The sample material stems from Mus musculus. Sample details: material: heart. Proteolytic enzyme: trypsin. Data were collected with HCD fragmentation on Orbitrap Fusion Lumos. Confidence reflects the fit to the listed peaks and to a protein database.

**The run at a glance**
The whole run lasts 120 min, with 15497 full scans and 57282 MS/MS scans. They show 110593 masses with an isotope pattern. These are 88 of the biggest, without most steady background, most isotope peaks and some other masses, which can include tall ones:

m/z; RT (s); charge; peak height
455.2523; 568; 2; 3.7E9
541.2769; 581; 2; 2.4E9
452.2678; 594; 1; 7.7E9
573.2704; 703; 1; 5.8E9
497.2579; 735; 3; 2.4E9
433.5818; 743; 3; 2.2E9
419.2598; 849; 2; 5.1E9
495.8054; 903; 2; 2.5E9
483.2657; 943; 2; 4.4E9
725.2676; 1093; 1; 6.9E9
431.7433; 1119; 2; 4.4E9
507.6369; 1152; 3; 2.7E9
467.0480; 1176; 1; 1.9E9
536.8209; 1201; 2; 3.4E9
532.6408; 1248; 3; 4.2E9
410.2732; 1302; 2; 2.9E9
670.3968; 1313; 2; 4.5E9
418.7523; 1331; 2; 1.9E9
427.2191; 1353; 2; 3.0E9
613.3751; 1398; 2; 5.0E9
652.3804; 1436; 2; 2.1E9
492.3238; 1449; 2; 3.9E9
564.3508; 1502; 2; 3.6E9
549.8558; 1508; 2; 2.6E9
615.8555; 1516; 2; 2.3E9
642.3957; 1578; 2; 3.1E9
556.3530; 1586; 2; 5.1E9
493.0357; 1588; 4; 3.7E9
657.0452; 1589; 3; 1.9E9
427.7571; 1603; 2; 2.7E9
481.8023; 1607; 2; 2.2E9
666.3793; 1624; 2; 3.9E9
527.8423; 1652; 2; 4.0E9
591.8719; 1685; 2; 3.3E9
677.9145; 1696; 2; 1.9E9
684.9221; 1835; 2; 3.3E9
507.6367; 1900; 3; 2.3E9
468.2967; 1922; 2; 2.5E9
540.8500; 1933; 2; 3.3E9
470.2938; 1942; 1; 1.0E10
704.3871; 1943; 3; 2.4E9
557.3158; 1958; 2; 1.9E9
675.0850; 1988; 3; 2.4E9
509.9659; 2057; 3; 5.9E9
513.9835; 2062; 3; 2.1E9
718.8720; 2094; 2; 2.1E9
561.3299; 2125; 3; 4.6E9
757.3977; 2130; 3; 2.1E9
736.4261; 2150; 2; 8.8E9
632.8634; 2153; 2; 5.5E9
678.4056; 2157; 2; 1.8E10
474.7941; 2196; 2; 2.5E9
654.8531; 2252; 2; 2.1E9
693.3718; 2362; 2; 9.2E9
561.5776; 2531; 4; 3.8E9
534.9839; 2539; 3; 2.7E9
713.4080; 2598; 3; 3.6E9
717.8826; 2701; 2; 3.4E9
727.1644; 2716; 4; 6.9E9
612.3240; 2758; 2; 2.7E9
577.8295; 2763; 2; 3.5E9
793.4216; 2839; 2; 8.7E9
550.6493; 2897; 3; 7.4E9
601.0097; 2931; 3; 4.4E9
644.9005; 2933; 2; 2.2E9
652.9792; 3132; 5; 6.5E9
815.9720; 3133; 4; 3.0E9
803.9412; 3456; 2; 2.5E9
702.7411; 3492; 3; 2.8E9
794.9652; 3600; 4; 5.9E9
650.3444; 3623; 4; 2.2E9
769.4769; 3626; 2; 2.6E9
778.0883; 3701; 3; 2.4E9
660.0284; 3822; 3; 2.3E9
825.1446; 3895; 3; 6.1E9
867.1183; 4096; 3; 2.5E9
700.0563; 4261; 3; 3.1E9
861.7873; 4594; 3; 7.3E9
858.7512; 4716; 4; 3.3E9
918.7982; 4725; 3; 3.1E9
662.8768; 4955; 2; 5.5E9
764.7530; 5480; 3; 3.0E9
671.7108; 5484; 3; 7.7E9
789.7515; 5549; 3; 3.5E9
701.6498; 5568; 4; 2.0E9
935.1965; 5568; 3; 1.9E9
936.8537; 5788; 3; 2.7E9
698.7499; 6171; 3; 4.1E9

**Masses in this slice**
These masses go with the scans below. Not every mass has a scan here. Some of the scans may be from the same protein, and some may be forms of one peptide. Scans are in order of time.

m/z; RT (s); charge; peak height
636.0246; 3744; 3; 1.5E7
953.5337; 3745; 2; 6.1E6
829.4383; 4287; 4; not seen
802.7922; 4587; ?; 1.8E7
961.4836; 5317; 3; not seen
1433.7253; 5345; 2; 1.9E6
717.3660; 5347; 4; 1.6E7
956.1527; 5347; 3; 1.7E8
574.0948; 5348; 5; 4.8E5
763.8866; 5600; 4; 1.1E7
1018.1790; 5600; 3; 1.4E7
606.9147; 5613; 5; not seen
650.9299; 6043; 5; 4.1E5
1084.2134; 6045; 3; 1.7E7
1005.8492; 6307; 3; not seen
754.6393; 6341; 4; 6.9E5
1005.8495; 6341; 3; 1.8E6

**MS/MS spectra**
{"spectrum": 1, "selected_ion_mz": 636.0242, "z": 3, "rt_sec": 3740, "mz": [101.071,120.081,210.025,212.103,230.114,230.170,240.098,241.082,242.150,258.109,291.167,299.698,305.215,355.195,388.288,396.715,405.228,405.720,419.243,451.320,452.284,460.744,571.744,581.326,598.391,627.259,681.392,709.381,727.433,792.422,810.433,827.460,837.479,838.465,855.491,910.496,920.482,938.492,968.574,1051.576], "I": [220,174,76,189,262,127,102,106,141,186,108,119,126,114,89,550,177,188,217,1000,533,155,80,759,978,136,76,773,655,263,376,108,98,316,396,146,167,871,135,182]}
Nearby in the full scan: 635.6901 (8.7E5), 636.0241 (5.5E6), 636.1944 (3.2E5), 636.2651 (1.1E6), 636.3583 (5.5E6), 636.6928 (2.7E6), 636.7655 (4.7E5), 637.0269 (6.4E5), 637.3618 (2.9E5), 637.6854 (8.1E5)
Peak assignments: 451.32 (y1 +K[TMTpro]) | 598.39 (y2 +F) | 299.70 (y2(2+)) | 727.43 (y3 +E) | 855.49 (y4 +Q) | 968.57 (y5 +I) | 452.28 (b1 +[TMTpro]-F) | 581.33 (b2 +E) | 709.38 (b3 +Q) | 810.43 (b4 +T) | 938.49 (b5 +Q) | 1051.58 (b6 +I) | 837.48 (y4-18) | 838.47 (y4-17) | 419.24 (y4-18(2+)) | 792.42 (b4-18) | 920.48 (b5-18) | 681.39 (a3) | 910.50 (a5) | 212.10 (internal-QT-18) | 230.11 (internal-QT) | 240.10 (internal-EQ-18) | 242.15 (internal-QI) | 258.11 (internal-EQ) | 101.07 (imm(Q)) | 120.08 (imm(F)) | 305.22 (tag ion)
Assignment: [TMTpro]-FEQTQIQEFK[TMTpro]
Chance of being right: 0.99
Protein: Myosin regulatory light chain 2, ventricular/cardiac muscle isoform (Myl2, P51667)

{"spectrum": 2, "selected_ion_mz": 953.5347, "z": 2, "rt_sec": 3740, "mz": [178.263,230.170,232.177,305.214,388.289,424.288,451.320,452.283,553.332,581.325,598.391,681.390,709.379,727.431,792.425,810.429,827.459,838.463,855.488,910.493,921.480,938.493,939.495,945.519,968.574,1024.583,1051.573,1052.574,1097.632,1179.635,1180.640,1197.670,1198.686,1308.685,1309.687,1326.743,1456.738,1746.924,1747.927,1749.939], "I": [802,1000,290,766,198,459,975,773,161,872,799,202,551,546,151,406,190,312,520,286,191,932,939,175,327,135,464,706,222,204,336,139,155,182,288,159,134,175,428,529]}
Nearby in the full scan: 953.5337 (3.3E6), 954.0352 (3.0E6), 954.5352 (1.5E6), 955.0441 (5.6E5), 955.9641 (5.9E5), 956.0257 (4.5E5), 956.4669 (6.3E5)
Same neutral mass as scan 1, in a different charge state and at about the same time. Shared peaks include scan 1's b4, b5, b6, y1, y2, y3, y4 and y5.
Peak assignments: 451.32 (y1 +K[TMTpro]) | 598.39 (y2 +F) | 727.43 (y3 +E) | 855.49 (y4 +Q) | 968.57 (y5 +I) | 1197.67 (y7 +TQ) | 452.28 (b1 +[TMTpro]-F) | 581.33 (b2 +E) | 709.38 (b3 +Q) | 810.43 (b4 +T) | 938.49 (b5 +Q) | 1051.57 (b6 +I) | 1179.64 (b7 +Q) | 1308.69 (b8 +E) | 838.46 (y4-17) | 1180.64 (y7-17) | 792.43 (b4-18) | 424.29 (a1) | 553.33 (a2) | 681.39 (a3) | 910.49 (a5) | 305.21 (tag ion) | 939.50 (b5 iso1) | 1309.69 (b8 iso1)
Assignment: [TMTpro]-FEQTQIQEFK[TMTpro]
Chance of being right: 0.99
Protein: Myosin regulatory light chain 2, ventricular/cardiac muscle isoform (Myl2, P51667)

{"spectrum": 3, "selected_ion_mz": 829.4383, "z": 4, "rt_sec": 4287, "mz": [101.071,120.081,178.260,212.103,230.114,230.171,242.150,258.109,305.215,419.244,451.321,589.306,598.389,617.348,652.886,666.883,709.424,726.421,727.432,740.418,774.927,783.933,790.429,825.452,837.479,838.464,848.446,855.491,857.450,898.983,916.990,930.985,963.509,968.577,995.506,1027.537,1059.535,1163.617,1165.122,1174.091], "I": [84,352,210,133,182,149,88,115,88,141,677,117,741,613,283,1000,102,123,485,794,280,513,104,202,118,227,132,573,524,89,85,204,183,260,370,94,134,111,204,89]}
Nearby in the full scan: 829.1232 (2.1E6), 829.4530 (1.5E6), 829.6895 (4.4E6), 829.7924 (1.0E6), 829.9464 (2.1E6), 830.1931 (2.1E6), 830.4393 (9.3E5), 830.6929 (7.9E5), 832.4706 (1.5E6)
Relative to scan 2, the neutral mass is about 1408.67 Da heavier. The peaks in common include scan 2's y1, y2, y3, y4 and y5.
Peak assignments: 451.32 (y1 +K[TMTpro]) | 598.39 (y2 +F) | 727.43 (y3 +E) | 855.49 (y4 +Q) | 968.58 (y5 +I) | 617.35 (b9(2+)) | 666.88 (b10(2+) +V) | 740.42 (b11(2+) +F) | 783.93 (b12(2+) +S) | 857.45 (b13(2+) +M[Oxidation]) | 930.99 (b14(2+) +F) | 995.51 (b15(2+) +E) | 1059.54 (b16(2+) +Q) | 1174.09 (b18(2+) +TQ) | 709.42 (y3-18) | 837.48 (y4-18) | 838.46 (y4-17) | 419.24 (y4-18(2+)) | 774.93 (b12-18(2+)) | 848.45 (b13-18(2+)) | 212.10 (internal-QT-18) | 230.11 (internal-QT) | 242.15 (internal-QI) | 258.11 (internal-EQ) | 101.07 (imm(Q)) | 120.08 (imm(F)) | 305.22 (tag ion)
Assignment: K[TMTpro]RIEGGSSNVFSM[Oxidation]FEQTQIQEFK[TMTpro]
Chance of being right: 0.70
Other contenders: [TMTpro]-KRIEGGSSNVFSM[Oxidation]FEQTQIQEFK[TMTpro], 0.25
The fragments leave the site open.
Protein: Myosin regulatory light chain 2, ventricular/cardiac muscle isoform (Myl2, P51667)

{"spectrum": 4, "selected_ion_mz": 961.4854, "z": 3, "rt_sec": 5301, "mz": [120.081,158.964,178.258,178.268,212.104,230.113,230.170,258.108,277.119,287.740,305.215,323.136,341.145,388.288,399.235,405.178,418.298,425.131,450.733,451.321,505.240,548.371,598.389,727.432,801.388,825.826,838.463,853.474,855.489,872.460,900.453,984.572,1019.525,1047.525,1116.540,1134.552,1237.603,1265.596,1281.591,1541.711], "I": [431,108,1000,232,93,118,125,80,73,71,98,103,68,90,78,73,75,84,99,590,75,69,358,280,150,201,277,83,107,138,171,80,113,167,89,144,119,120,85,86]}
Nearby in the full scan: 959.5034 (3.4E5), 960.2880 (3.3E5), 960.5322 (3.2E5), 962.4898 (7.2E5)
Against scan 2, the neutral mass is about 976.38 Da heavier. Shared peaks include that scan's y1, y2, y3 and y4.
Peak assignments: 451.32 (y1 +K[TMTpro]) | 598.39 (y2 +F) | 727.43 (y3 +E) | 855.49 (y4 +Q) | 399.24 (b3 +RIE) | 801.39 (b8) | 900.45 (b9 +V) | 450.73 (b9(2+)) | 1047.53 (b10 +F) | 1134.55 (b11 +S) | 1281.59 (b12 +M[Oxidation]) | 838.46 (y4-17) | 1116.54 (b11-18) | 872.46 (a9) | 1019.53 (a10) | 212.10 (internal-QT-18) | 230.11 (internal-QT) | 258.11 (internal-EQ) | 277.12 (internal-FE) | 405.18 (internal-FEQ) | 120.08 (imm(F)) | 305.22 (tag ion)
Assignment: RIEGGSSNVFSM[Oxidation]FEQTQIQEFK[TMTpro]
Chance of being right: 0.90
Protein: Myosin regulatory light chain 2, ventricular/cardiac muscle isoform (Myl2, P51667)

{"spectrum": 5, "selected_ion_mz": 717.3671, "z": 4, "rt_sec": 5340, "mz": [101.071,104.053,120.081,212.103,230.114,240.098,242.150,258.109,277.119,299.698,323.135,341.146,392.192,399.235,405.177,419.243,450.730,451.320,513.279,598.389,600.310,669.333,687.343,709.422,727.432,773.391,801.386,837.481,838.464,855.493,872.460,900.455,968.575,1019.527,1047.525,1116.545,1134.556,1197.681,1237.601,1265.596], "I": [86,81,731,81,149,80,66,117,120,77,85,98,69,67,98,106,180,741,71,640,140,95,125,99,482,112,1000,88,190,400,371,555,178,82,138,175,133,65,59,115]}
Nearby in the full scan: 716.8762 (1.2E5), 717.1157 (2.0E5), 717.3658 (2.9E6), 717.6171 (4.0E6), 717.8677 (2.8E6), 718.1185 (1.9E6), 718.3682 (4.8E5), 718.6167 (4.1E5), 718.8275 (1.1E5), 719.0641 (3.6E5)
Against scan 4, this peptide measures about 16.00 Da lighter. Recurring here: that scan's b9, b9(2+), b10, b11, y1, y2, y3 and y4. Shifted by that mass: that scan's b12 to 1265.60.
Peak assignments: 451.32 (y1 +K[TMTpro]) | 598.39 (y2 +F) | 299.70 (y2(2+)) | 727.43 (y3 +E) | 855.49 (y4 +Q) | 968.58 (y5 +I) | 1197.68 (y7 +TQ) | 399.24 (b3 +RIE) | 513.28 (b5 +GG) | 600.31 (b6 +S) | 687.34 (b7 +S) | 801.39 (b8 +N) | 900.46 (b9 +V) | 450.73 (b9(2+)) | 1047.53 (b10 +F) | 1134.56 (b11 +S) | 1265.60 (b12 +M) | 709.42 (y3-18) | 837.48 (y4-18) | 838.46 (y4-17) | 419.24 (y4-18(2+)) | 669.33 (b7-18) | 392.19 (b8-18(2+)) | 1116.55 (b11-18) | 773.39 (a8) | 872.46 (a9) | 1019.53 (a10) | 1237.60 (a12) | 212.10 (internal-QT-18) | 230.11 (internal-QT) | 240.10 (internal-EQ-18) | 242.15 (internal-QI) | 258.11 (internal-EQ) | 277.12 (internal-FE) | 405.18 (internal-FEQ) | 101.07 (imm(Q)) | 104.05 (imm(M)) | 120.08 (imm(F))
Assignment: RIEGGSSNVFSMFEQTQIQEFK[TMTpro]
Chance of being right: 0.99
Protein: Myosin regulatory light chain 2, ventricular/cardiac muscle isoform (Myl2, P51667)

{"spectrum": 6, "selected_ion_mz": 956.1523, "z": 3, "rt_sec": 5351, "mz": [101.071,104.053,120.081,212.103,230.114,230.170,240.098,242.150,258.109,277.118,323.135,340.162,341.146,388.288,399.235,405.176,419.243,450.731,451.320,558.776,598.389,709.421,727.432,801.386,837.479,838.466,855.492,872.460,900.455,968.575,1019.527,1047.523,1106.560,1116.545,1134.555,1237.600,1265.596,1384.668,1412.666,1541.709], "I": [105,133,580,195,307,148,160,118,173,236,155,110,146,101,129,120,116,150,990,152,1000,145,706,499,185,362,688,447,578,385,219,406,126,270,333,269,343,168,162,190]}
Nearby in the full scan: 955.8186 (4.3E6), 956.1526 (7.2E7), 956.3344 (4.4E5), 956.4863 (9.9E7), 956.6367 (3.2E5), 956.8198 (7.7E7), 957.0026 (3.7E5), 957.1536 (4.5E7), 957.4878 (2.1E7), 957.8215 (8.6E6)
The same neutral mass as scan 5, in a different charge state and at about the same time. Recurring here: scan 5's b10, b11, b12, y1, y2, y3, y4 and y5.
Peak assignments: 451.32 (y1 +K[TMTpro]) | 598.39 (y2 +F) | 727.43 (y3 +E) | 855.49 (y4 +Q) | 968.58 (y5 +I) | 399.24 (b3 +RIE) | 801.39 (b8) | 900.46 (b9 +V) | 450.73 (b9(2+)) | 1047.52 (b10 +F) | 1134.56 (b11 +S) | 1265.60 (b12 +M) | 1412.67 (b13 +F) | 1541.71 (b14 +E) | 709.42 (y3-18) | 837.48 (y4-18) | 838.47 (y4-17) | 419.24 (y4-18(2+)) | 1116.55 (b11-18) | 558.78 (b11-18(2+)) | 872.46 (a9) | 1019.53 (a10) | 1106.56 (a11) | 1237.60 (a12) | 1384.67 (a13) | 212.10 (internal-QT-18) | 230.11 (internal-QT) | 240.10 (internal-EQ-18) | 242.15 (internal-QI) | 258.11 (internal-EQ) | 277.12 (internal-FE) | 405.18 (internal-FEQ) | 101.07 (imm(Q)) | 104.05 (imm(M)) | 120.08 (imm(F))
Assignment: RIEGGSSNVFSMFEQTQIQEFK[TMTpro]
Chance of being right: 0.99
Protein: Myosin regulatory light chain 2, ventricular/cardiac muscle isoform (Myl2, P51667)

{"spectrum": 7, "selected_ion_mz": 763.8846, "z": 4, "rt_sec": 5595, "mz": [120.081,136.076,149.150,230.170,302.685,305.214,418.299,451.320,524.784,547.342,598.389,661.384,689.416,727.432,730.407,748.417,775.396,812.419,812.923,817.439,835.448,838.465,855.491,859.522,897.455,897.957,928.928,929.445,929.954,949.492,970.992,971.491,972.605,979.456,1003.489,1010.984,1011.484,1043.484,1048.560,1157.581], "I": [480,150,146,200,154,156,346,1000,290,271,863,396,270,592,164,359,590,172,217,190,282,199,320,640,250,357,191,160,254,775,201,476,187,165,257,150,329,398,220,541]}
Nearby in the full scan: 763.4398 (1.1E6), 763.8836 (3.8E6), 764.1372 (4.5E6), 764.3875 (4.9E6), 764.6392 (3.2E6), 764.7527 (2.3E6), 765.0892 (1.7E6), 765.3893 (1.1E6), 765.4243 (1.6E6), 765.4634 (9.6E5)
Compared with scan 4, the neutral mass is about 170.07 Da heavier. Shared peaks include scan 4's y1, y2, y3 and y4.
Peak assignments: 451.32 (y1 +K[TMTpro]) | 598.39 (y2 +F) | 727.43 (y3 +E) | 855.49 (y4 +Q) | 812.42 (y10(2+)) | 929.45 (y12(2+) +SM[Oxidation]) | 418.30 (b1 +[TMTpro]-I) | 547.34 (b2 +E) | 661.38 (b4 +GG) | 748.42 (b5 +S) | 835.45 (b6 +S) | 949.49 (b7 +N) | 1048.56 (b8 +V) | 838.47 (y4-17) | 897.46 (y12-64(2+)) | 730.41 (b5-18) | 817.44 (b6-18) | 120.08 (imm(F)) | 305.21 (tag ion) | 812.92 (y10(2+) iso1) | 897.96 (y12-64(2+) iso1) | 929.95 (y12(2+) iso1)
Assignment: [TMTpro]-IEGGSSNVFSM[Oxidation]FEQTQIQEFK[TMTpro] with a sodium ion in place of a proton (+21.982 Da) (unlocalised)
Chance of being right: 0.90
Protein: Myosin regulatory light chain 2, ventricular/cardiac muscle isoform (Myl2, P51667)

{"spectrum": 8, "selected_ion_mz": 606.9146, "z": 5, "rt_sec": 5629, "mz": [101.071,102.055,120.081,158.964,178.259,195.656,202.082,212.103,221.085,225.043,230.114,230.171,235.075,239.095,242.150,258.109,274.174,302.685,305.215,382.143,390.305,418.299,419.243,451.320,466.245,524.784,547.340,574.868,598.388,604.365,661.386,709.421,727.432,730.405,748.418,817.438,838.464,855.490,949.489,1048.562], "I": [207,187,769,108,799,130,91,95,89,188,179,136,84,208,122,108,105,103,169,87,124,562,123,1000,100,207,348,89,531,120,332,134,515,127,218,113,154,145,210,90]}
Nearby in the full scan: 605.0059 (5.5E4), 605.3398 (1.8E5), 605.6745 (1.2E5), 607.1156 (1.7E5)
Compared with scan 7, this peptide measures about 21.97 Da lighter. The peaks in common include that scan's b4, b5, b7, b8, y1, y2, y3 and y4.
Peak assignments: 451.32 (y1 +K[TMTpro]) | 598.39 (y2 +F) | 727.43 (y3 +E) | 855.49 (y4 +Q) | 418.30 (b1 +[TMTpro]-I) | 547.34 (b2 +E) | 604.37 (b3 +G) | 661.39 (b4 +G) | 748.42 (b5 +S) | 949.49 (b7 +SN) | 1048.56 (b8 +V) | 709.42 (y3-18) | 838.46 (y4-17) | 419.24 (y4-18(2+)) | 730.41 (b5-18) | 817.44 (b6-18) | 390.31 (a1) | 202.08 (internal-SN) | 212.10 (internal-QT-18) | 230.11 (internal-QT) | 235.08 (internal-SM[Oxidation]) | 242.15 (internal-QI) | 258.11 (internal-EQ) | 382.14 (internal-FSM[Oxidation]) | 101.07 (imm(Q)) | 102.06 (imm(E)) | 120.08 (imm(F)) | 305.22 (tag ion)
Assignment: [TMTpro]-IEGGSSNVFSM[Oxidation]FEQTQIQEFK[TMTpro]
Chance of being right: 0.99
Protein: Myosin regulatory light chain 2, ventricular/cardiac muscle isoform (Myl2, P51667)

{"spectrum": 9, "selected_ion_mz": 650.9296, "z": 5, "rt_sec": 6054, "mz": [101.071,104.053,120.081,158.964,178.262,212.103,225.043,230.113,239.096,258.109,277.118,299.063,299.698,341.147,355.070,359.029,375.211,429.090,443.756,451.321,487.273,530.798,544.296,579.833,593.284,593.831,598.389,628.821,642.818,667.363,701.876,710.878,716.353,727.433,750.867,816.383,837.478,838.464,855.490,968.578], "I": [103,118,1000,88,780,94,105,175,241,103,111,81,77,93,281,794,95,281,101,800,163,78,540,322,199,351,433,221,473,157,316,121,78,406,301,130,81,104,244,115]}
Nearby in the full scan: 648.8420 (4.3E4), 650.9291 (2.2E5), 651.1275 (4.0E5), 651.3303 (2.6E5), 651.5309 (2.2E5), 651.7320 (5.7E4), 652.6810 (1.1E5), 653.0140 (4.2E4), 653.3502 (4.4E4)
Relative to scan 5, the neutral mass is about 384.17 Da heavier. Shared peaks include that scan's y1, y2, y2(2+), y3, y4 and y5. Shifted by that mass, divided by the ion's charge: scan 5's b9(2+) to 642.82.
Peak assignments: 451.32 (y1 +K[TMTpro]) | 598.39 (y2 +F) | 299.70 (y2(2+)) | 727.43 (y3 +E) | 855.49 (y4 +Q) | 968.58 (y5 +I) | 593.28 (b8(2+)) | 642.82 (b9(2+) +V) | 716.35 (b10(2+) +F) | 837.48 (y4-18) | 838.46 (y4-17) | 443.76 (b6-98(2+)) | 487.27 (b7-98(2+)) | 544.30 (b8-98(2+)) | 593.83 (b9-98(2+)) | 667.36 (b10-98(2+)) | 710.88 (b11-98(2+)) | 750.87 (b11-18(2+)) | 816.38 (b12-18(2+)) | 212.10 (internal-QT-18) | 230.11 (internal-QT) | 258.11 (internal-EQ) | 277.12 (internal-FE) | 101.07 (imm(Q)) | 104.05 (imm(M)) | 120.08 (imm(F))
Assignment: [TMTpro]-RIEGGS[Phospho]SNVFSMFEQTQIQEFK[TMTpro]
Chance of being right: 0.85
Other contenders: [TMTpro]-RIEGGSS[Phospho]NVFSMFEQTQIQEFK[TMTpro], 0.10
The fragments leave the site open.
Protein: Myosin regulatory light chain 2, ventricular/cardiac muscle isoform (Myl2, P51667)

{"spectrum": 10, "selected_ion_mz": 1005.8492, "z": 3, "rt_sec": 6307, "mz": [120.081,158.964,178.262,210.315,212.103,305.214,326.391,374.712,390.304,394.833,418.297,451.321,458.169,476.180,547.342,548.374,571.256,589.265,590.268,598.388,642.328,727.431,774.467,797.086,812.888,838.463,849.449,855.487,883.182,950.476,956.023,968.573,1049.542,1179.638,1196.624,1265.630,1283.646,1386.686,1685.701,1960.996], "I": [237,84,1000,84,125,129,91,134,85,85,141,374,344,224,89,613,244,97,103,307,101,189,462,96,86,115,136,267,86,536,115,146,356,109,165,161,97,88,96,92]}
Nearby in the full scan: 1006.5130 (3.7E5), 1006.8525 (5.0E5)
Compared with scan 8, the neutral mass is about 15.01 Da lighter. The peaks in common include that scan's b1, b2, y1, y2, y3 and y4.
Peak assignments: 451.32 (y1 +K[TMTpro]) | 598.39 (y2 +F) | 727.43 (y3 +E) | 855.49 (y4 +Q) | 968.57 (y5 +I) | 418.30 (b1 +[TMTpro]-I) | 547.34 (b2 +E) | 950.48 (b7) | 1049.54 (b8 +V) | 1196.62 (b9 +F) | 1283.65 (b10 +S) | 838.46 (y4-17) | 1265.63 (b10-18) | 390.30 (a1) | 120.08 (imm(F)) | 305.21 (tag ion)
Assignment: [TMTpro]-IEGGSSN[Deamidated]VFSMFEQTQIQEFK[TMTpro]
Chance of being right: 0.95
Protein: Myosin regulatory light chain 2, ventricular/cardiac muscle isoform (Myl2, P51667)

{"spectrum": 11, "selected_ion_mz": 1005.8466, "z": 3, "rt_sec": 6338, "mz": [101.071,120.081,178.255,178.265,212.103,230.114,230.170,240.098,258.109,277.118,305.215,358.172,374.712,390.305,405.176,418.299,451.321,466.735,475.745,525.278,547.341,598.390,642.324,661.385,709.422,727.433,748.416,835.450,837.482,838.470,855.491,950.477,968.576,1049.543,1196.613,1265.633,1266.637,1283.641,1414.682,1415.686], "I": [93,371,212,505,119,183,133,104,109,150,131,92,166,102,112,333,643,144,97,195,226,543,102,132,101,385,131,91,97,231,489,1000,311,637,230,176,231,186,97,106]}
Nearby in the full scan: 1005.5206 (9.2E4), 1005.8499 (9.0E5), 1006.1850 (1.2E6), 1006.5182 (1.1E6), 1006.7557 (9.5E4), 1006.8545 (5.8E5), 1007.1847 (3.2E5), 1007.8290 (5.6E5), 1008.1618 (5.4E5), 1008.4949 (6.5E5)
The same precursor as scan 10. The peaks in common include scan 10's b8, b9, b10, y1, y2, y3, y4 and y5.
Peak assignments: 451.32 (y1 +K[TMTpro]) | 598.39 (y2 +F) | 727.43 (y3 +E) | 855.49 (y4 +Q) | 968.58 (y5 +I) | 418.30 (b1 +[TMTpro]-I) | 547.34 (b2 +E) | 661.39 (b4 +GG) | 748.42 (b5 +S) | 835.45 (b6 +S) | 950.48 (b7 +N[Deamidated]) | 1049.54 (b8 +V) | 1196.61 (b9 +F) | 1283.64 (b10 +S) | 1414.68 (b11 +M) | 709.42 (y3-18) | 837.48 (y4-18) | 838.47 (y4-17) | 1265.63 (b10-18) | 390.31 (a1) | 212.10 (internal-QT-18) | 230.11 (internal-QT) | 240.10 (internal-EQ-18) | 258.11 (internal-EQ) | 277.12 (internal-FE) | 358.17 (internal-QTQ) | 405.18 (internal-FEQ) | 101.07 (imm(Q)) | 120.08 (imm(F)) | 305.22 (tag ion) | 1266.64 (b10-18 iso1) | 1415.69 (b11 iso1)
Assignment: [TMTpro]-IEGGSSN[Deamidated]VFSMFEQTQIQEFK[TMTpro]
Chance of being right: 0.99
Protein: Myosin regulatory light chain 2, ventricular/cardiac muscle isoform (Myl2, P51667)

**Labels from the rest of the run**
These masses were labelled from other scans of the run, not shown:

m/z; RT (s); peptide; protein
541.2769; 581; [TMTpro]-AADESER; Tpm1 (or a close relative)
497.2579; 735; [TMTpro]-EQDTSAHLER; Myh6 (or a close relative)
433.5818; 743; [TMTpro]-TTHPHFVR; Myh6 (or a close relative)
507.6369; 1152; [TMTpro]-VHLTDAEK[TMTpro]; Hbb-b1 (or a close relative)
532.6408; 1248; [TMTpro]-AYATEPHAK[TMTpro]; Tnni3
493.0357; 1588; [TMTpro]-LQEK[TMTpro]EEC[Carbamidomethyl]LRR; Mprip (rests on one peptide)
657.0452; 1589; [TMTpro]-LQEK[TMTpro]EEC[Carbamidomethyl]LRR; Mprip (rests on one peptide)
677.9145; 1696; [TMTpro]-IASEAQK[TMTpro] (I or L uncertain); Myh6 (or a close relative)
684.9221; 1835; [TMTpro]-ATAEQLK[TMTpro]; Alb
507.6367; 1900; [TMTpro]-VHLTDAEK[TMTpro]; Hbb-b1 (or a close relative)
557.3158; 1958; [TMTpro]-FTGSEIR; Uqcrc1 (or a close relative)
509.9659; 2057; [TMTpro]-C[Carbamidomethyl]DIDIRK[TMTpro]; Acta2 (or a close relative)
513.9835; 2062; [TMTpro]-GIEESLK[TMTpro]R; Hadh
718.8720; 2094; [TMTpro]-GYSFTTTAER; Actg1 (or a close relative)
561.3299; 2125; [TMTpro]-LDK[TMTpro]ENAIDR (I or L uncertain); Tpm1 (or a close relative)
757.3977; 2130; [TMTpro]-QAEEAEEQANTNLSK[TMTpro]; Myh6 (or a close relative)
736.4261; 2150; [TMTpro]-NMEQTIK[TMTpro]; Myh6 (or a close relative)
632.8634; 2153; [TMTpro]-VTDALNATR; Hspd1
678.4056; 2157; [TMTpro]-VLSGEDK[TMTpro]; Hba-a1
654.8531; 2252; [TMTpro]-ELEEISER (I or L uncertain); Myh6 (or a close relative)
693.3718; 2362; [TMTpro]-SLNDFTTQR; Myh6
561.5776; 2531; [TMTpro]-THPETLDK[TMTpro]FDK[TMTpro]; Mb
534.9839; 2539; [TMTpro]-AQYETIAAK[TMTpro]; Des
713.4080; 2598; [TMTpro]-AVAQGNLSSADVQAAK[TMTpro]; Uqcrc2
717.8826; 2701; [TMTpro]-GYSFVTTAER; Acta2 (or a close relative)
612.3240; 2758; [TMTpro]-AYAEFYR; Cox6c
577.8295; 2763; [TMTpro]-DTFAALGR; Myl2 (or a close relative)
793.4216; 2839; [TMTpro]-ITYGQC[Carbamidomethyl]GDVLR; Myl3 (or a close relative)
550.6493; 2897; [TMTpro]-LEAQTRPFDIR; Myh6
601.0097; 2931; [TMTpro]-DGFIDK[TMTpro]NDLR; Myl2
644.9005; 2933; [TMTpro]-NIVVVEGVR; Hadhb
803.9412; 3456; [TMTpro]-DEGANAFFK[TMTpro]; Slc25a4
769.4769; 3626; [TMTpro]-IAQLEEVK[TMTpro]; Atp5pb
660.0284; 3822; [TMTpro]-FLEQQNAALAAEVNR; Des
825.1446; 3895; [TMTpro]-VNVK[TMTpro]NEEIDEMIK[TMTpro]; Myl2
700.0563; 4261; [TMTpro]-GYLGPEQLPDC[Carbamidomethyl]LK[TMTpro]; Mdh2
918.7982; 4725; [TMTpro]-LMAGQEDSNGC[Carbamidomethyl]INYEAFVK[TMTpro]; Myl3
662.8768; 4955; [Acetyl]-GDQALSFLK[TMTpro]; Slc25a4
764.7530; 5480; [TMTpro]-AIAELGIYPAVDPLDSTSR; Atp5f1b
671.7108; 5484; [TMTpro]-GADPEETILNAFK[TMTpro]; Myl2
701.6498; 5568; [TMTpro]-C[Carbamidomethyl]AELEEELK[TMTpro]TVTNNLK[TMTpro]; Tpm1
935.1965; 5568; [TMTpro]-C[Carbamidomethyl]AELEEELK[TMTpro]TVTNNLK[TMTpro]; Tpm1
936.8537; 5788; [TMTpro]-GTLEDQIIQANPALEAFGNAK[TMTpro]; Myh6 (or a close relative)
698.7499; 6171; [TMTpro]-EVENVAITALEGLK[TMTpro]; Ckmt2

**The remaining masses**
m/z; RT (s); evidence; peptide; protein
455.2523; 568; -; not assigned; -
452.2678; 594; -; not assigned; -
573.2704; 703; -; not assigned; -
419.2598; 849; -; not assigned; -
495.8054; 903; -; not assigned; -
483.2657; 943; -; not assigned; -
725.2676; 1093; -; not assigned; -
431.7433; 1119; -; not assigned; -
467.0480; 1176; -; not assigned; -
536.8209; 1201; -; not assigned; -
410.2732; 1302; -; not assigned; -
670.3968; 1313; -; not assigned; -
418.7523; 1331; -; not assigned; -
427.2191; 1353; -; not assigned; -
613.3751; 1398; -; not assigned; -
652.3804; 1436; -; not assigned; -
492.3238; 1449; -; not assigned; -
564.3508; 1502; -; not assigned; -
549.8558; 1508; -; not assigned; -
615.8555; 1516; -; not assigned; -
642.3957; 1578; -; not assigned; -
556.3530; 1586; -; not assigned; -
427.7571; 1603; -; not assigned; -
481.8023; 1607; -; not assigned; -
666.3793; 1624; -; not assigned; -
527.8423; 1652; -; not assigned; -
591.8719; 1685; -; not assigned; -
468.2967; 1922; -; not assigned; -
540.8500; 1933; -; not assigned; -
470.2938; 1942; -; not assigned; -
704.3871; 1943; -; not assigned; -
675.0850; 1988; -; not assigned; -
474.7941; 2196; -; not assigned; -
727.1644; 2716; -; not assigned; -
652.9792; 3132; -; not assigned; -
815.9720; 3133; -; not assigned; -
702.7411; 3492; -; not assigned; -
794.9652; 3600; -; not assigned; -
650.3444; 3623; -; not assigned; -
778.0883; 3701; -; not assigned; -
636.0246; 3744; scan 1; [TMTpro]-FEQTQIQEFK[TMTpro]; Myl2
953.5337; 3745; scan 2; [TMTpro]-FEQTQIQEFK[TMTpro]; Myl2
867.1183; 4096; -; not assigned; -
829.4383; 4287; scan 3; K[TMTpro]RIEGGSSNVFSM[Oxidation]FEQTQIQEFK[TMTpro] (site uncertain); Myl2
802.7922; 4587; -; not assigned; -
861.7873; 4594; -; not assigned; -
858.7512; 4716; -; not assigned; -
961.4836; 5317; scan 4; RIEGGSSNVFSM[Oxidation]FEQTQIQEFK[TMTpro]; Myl2
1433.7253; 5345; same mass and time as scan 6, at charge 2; RIEGGSSNVFSMFEQTQIQEFK[TMTpro]; Myl2
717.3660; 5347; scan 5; RIEGGSSNVFSMFEQTQIQEFK[TMTpro]; Myl2
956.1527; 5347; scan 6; RIEGGSSNVFSMFEQTQIQEFK[TMTpro]; Myl2
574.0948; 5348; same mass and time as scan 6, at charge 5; RIEGGSSNVFSMFEQTQIQEFK[TMTpro]; Myl2
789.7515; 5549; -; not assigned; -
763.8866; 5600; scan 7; [TMTpro]-IEGGSSNVFSM[Oxidation]FEQTQIQEFK[TMTpro] + a sodium ion in place of a proton (+21.982 Da) (site open); Myl2
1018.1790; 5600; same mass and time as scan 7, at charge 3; [TMTpro]-IEGGSSNVFSM[Oxidation]FEQTQIQEFK[TMTpro] plus a sodium ion in place of a proton (+21.982 Da), site not determined; Myl2
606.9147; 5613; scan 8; [TMTpro]-IEGGSSNVFSM[Oxidation]FEQTQIQEFK[TMTpro]; Myl2
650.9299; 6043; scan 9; [TMTpro]-RIEGGS[Phospho]SNVFSMFEQTQIQEFK[TMTpro] (site uncertain); Myl2
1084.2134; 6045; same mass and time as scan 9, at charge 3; [TMTpro]-RIEGGS[Phospho]SNVFSMFEQTQIQEFK[TMTpro] (site uncertain); Myl2
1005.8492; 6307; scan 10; [TMTpro]-IEGGSSN[Deamidated]VFSMFEQTQIQEFK[TMTpro]; Myl2
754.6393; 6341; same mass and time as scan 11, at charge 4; [TMTpro]-IEGGSSN[Deamidated]VFSMFEQTQIQEFK[TMTpro]; Myl2
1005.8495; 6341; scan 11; [TMTpro]-IEGGSSN[Deamidated]VFSMFEQTQIQEFK[TMTpro]; Myl2

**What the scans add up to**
- Scans 1, 2, 3, 4, 5, 6, 7, 8, 9, 10 and 11: 4 peptides of Myosin regulatory light chain 2, ventricular/cardiac muscle isoform (Myl2, P51667). These scans cover residues 8-30 of its 166 residues.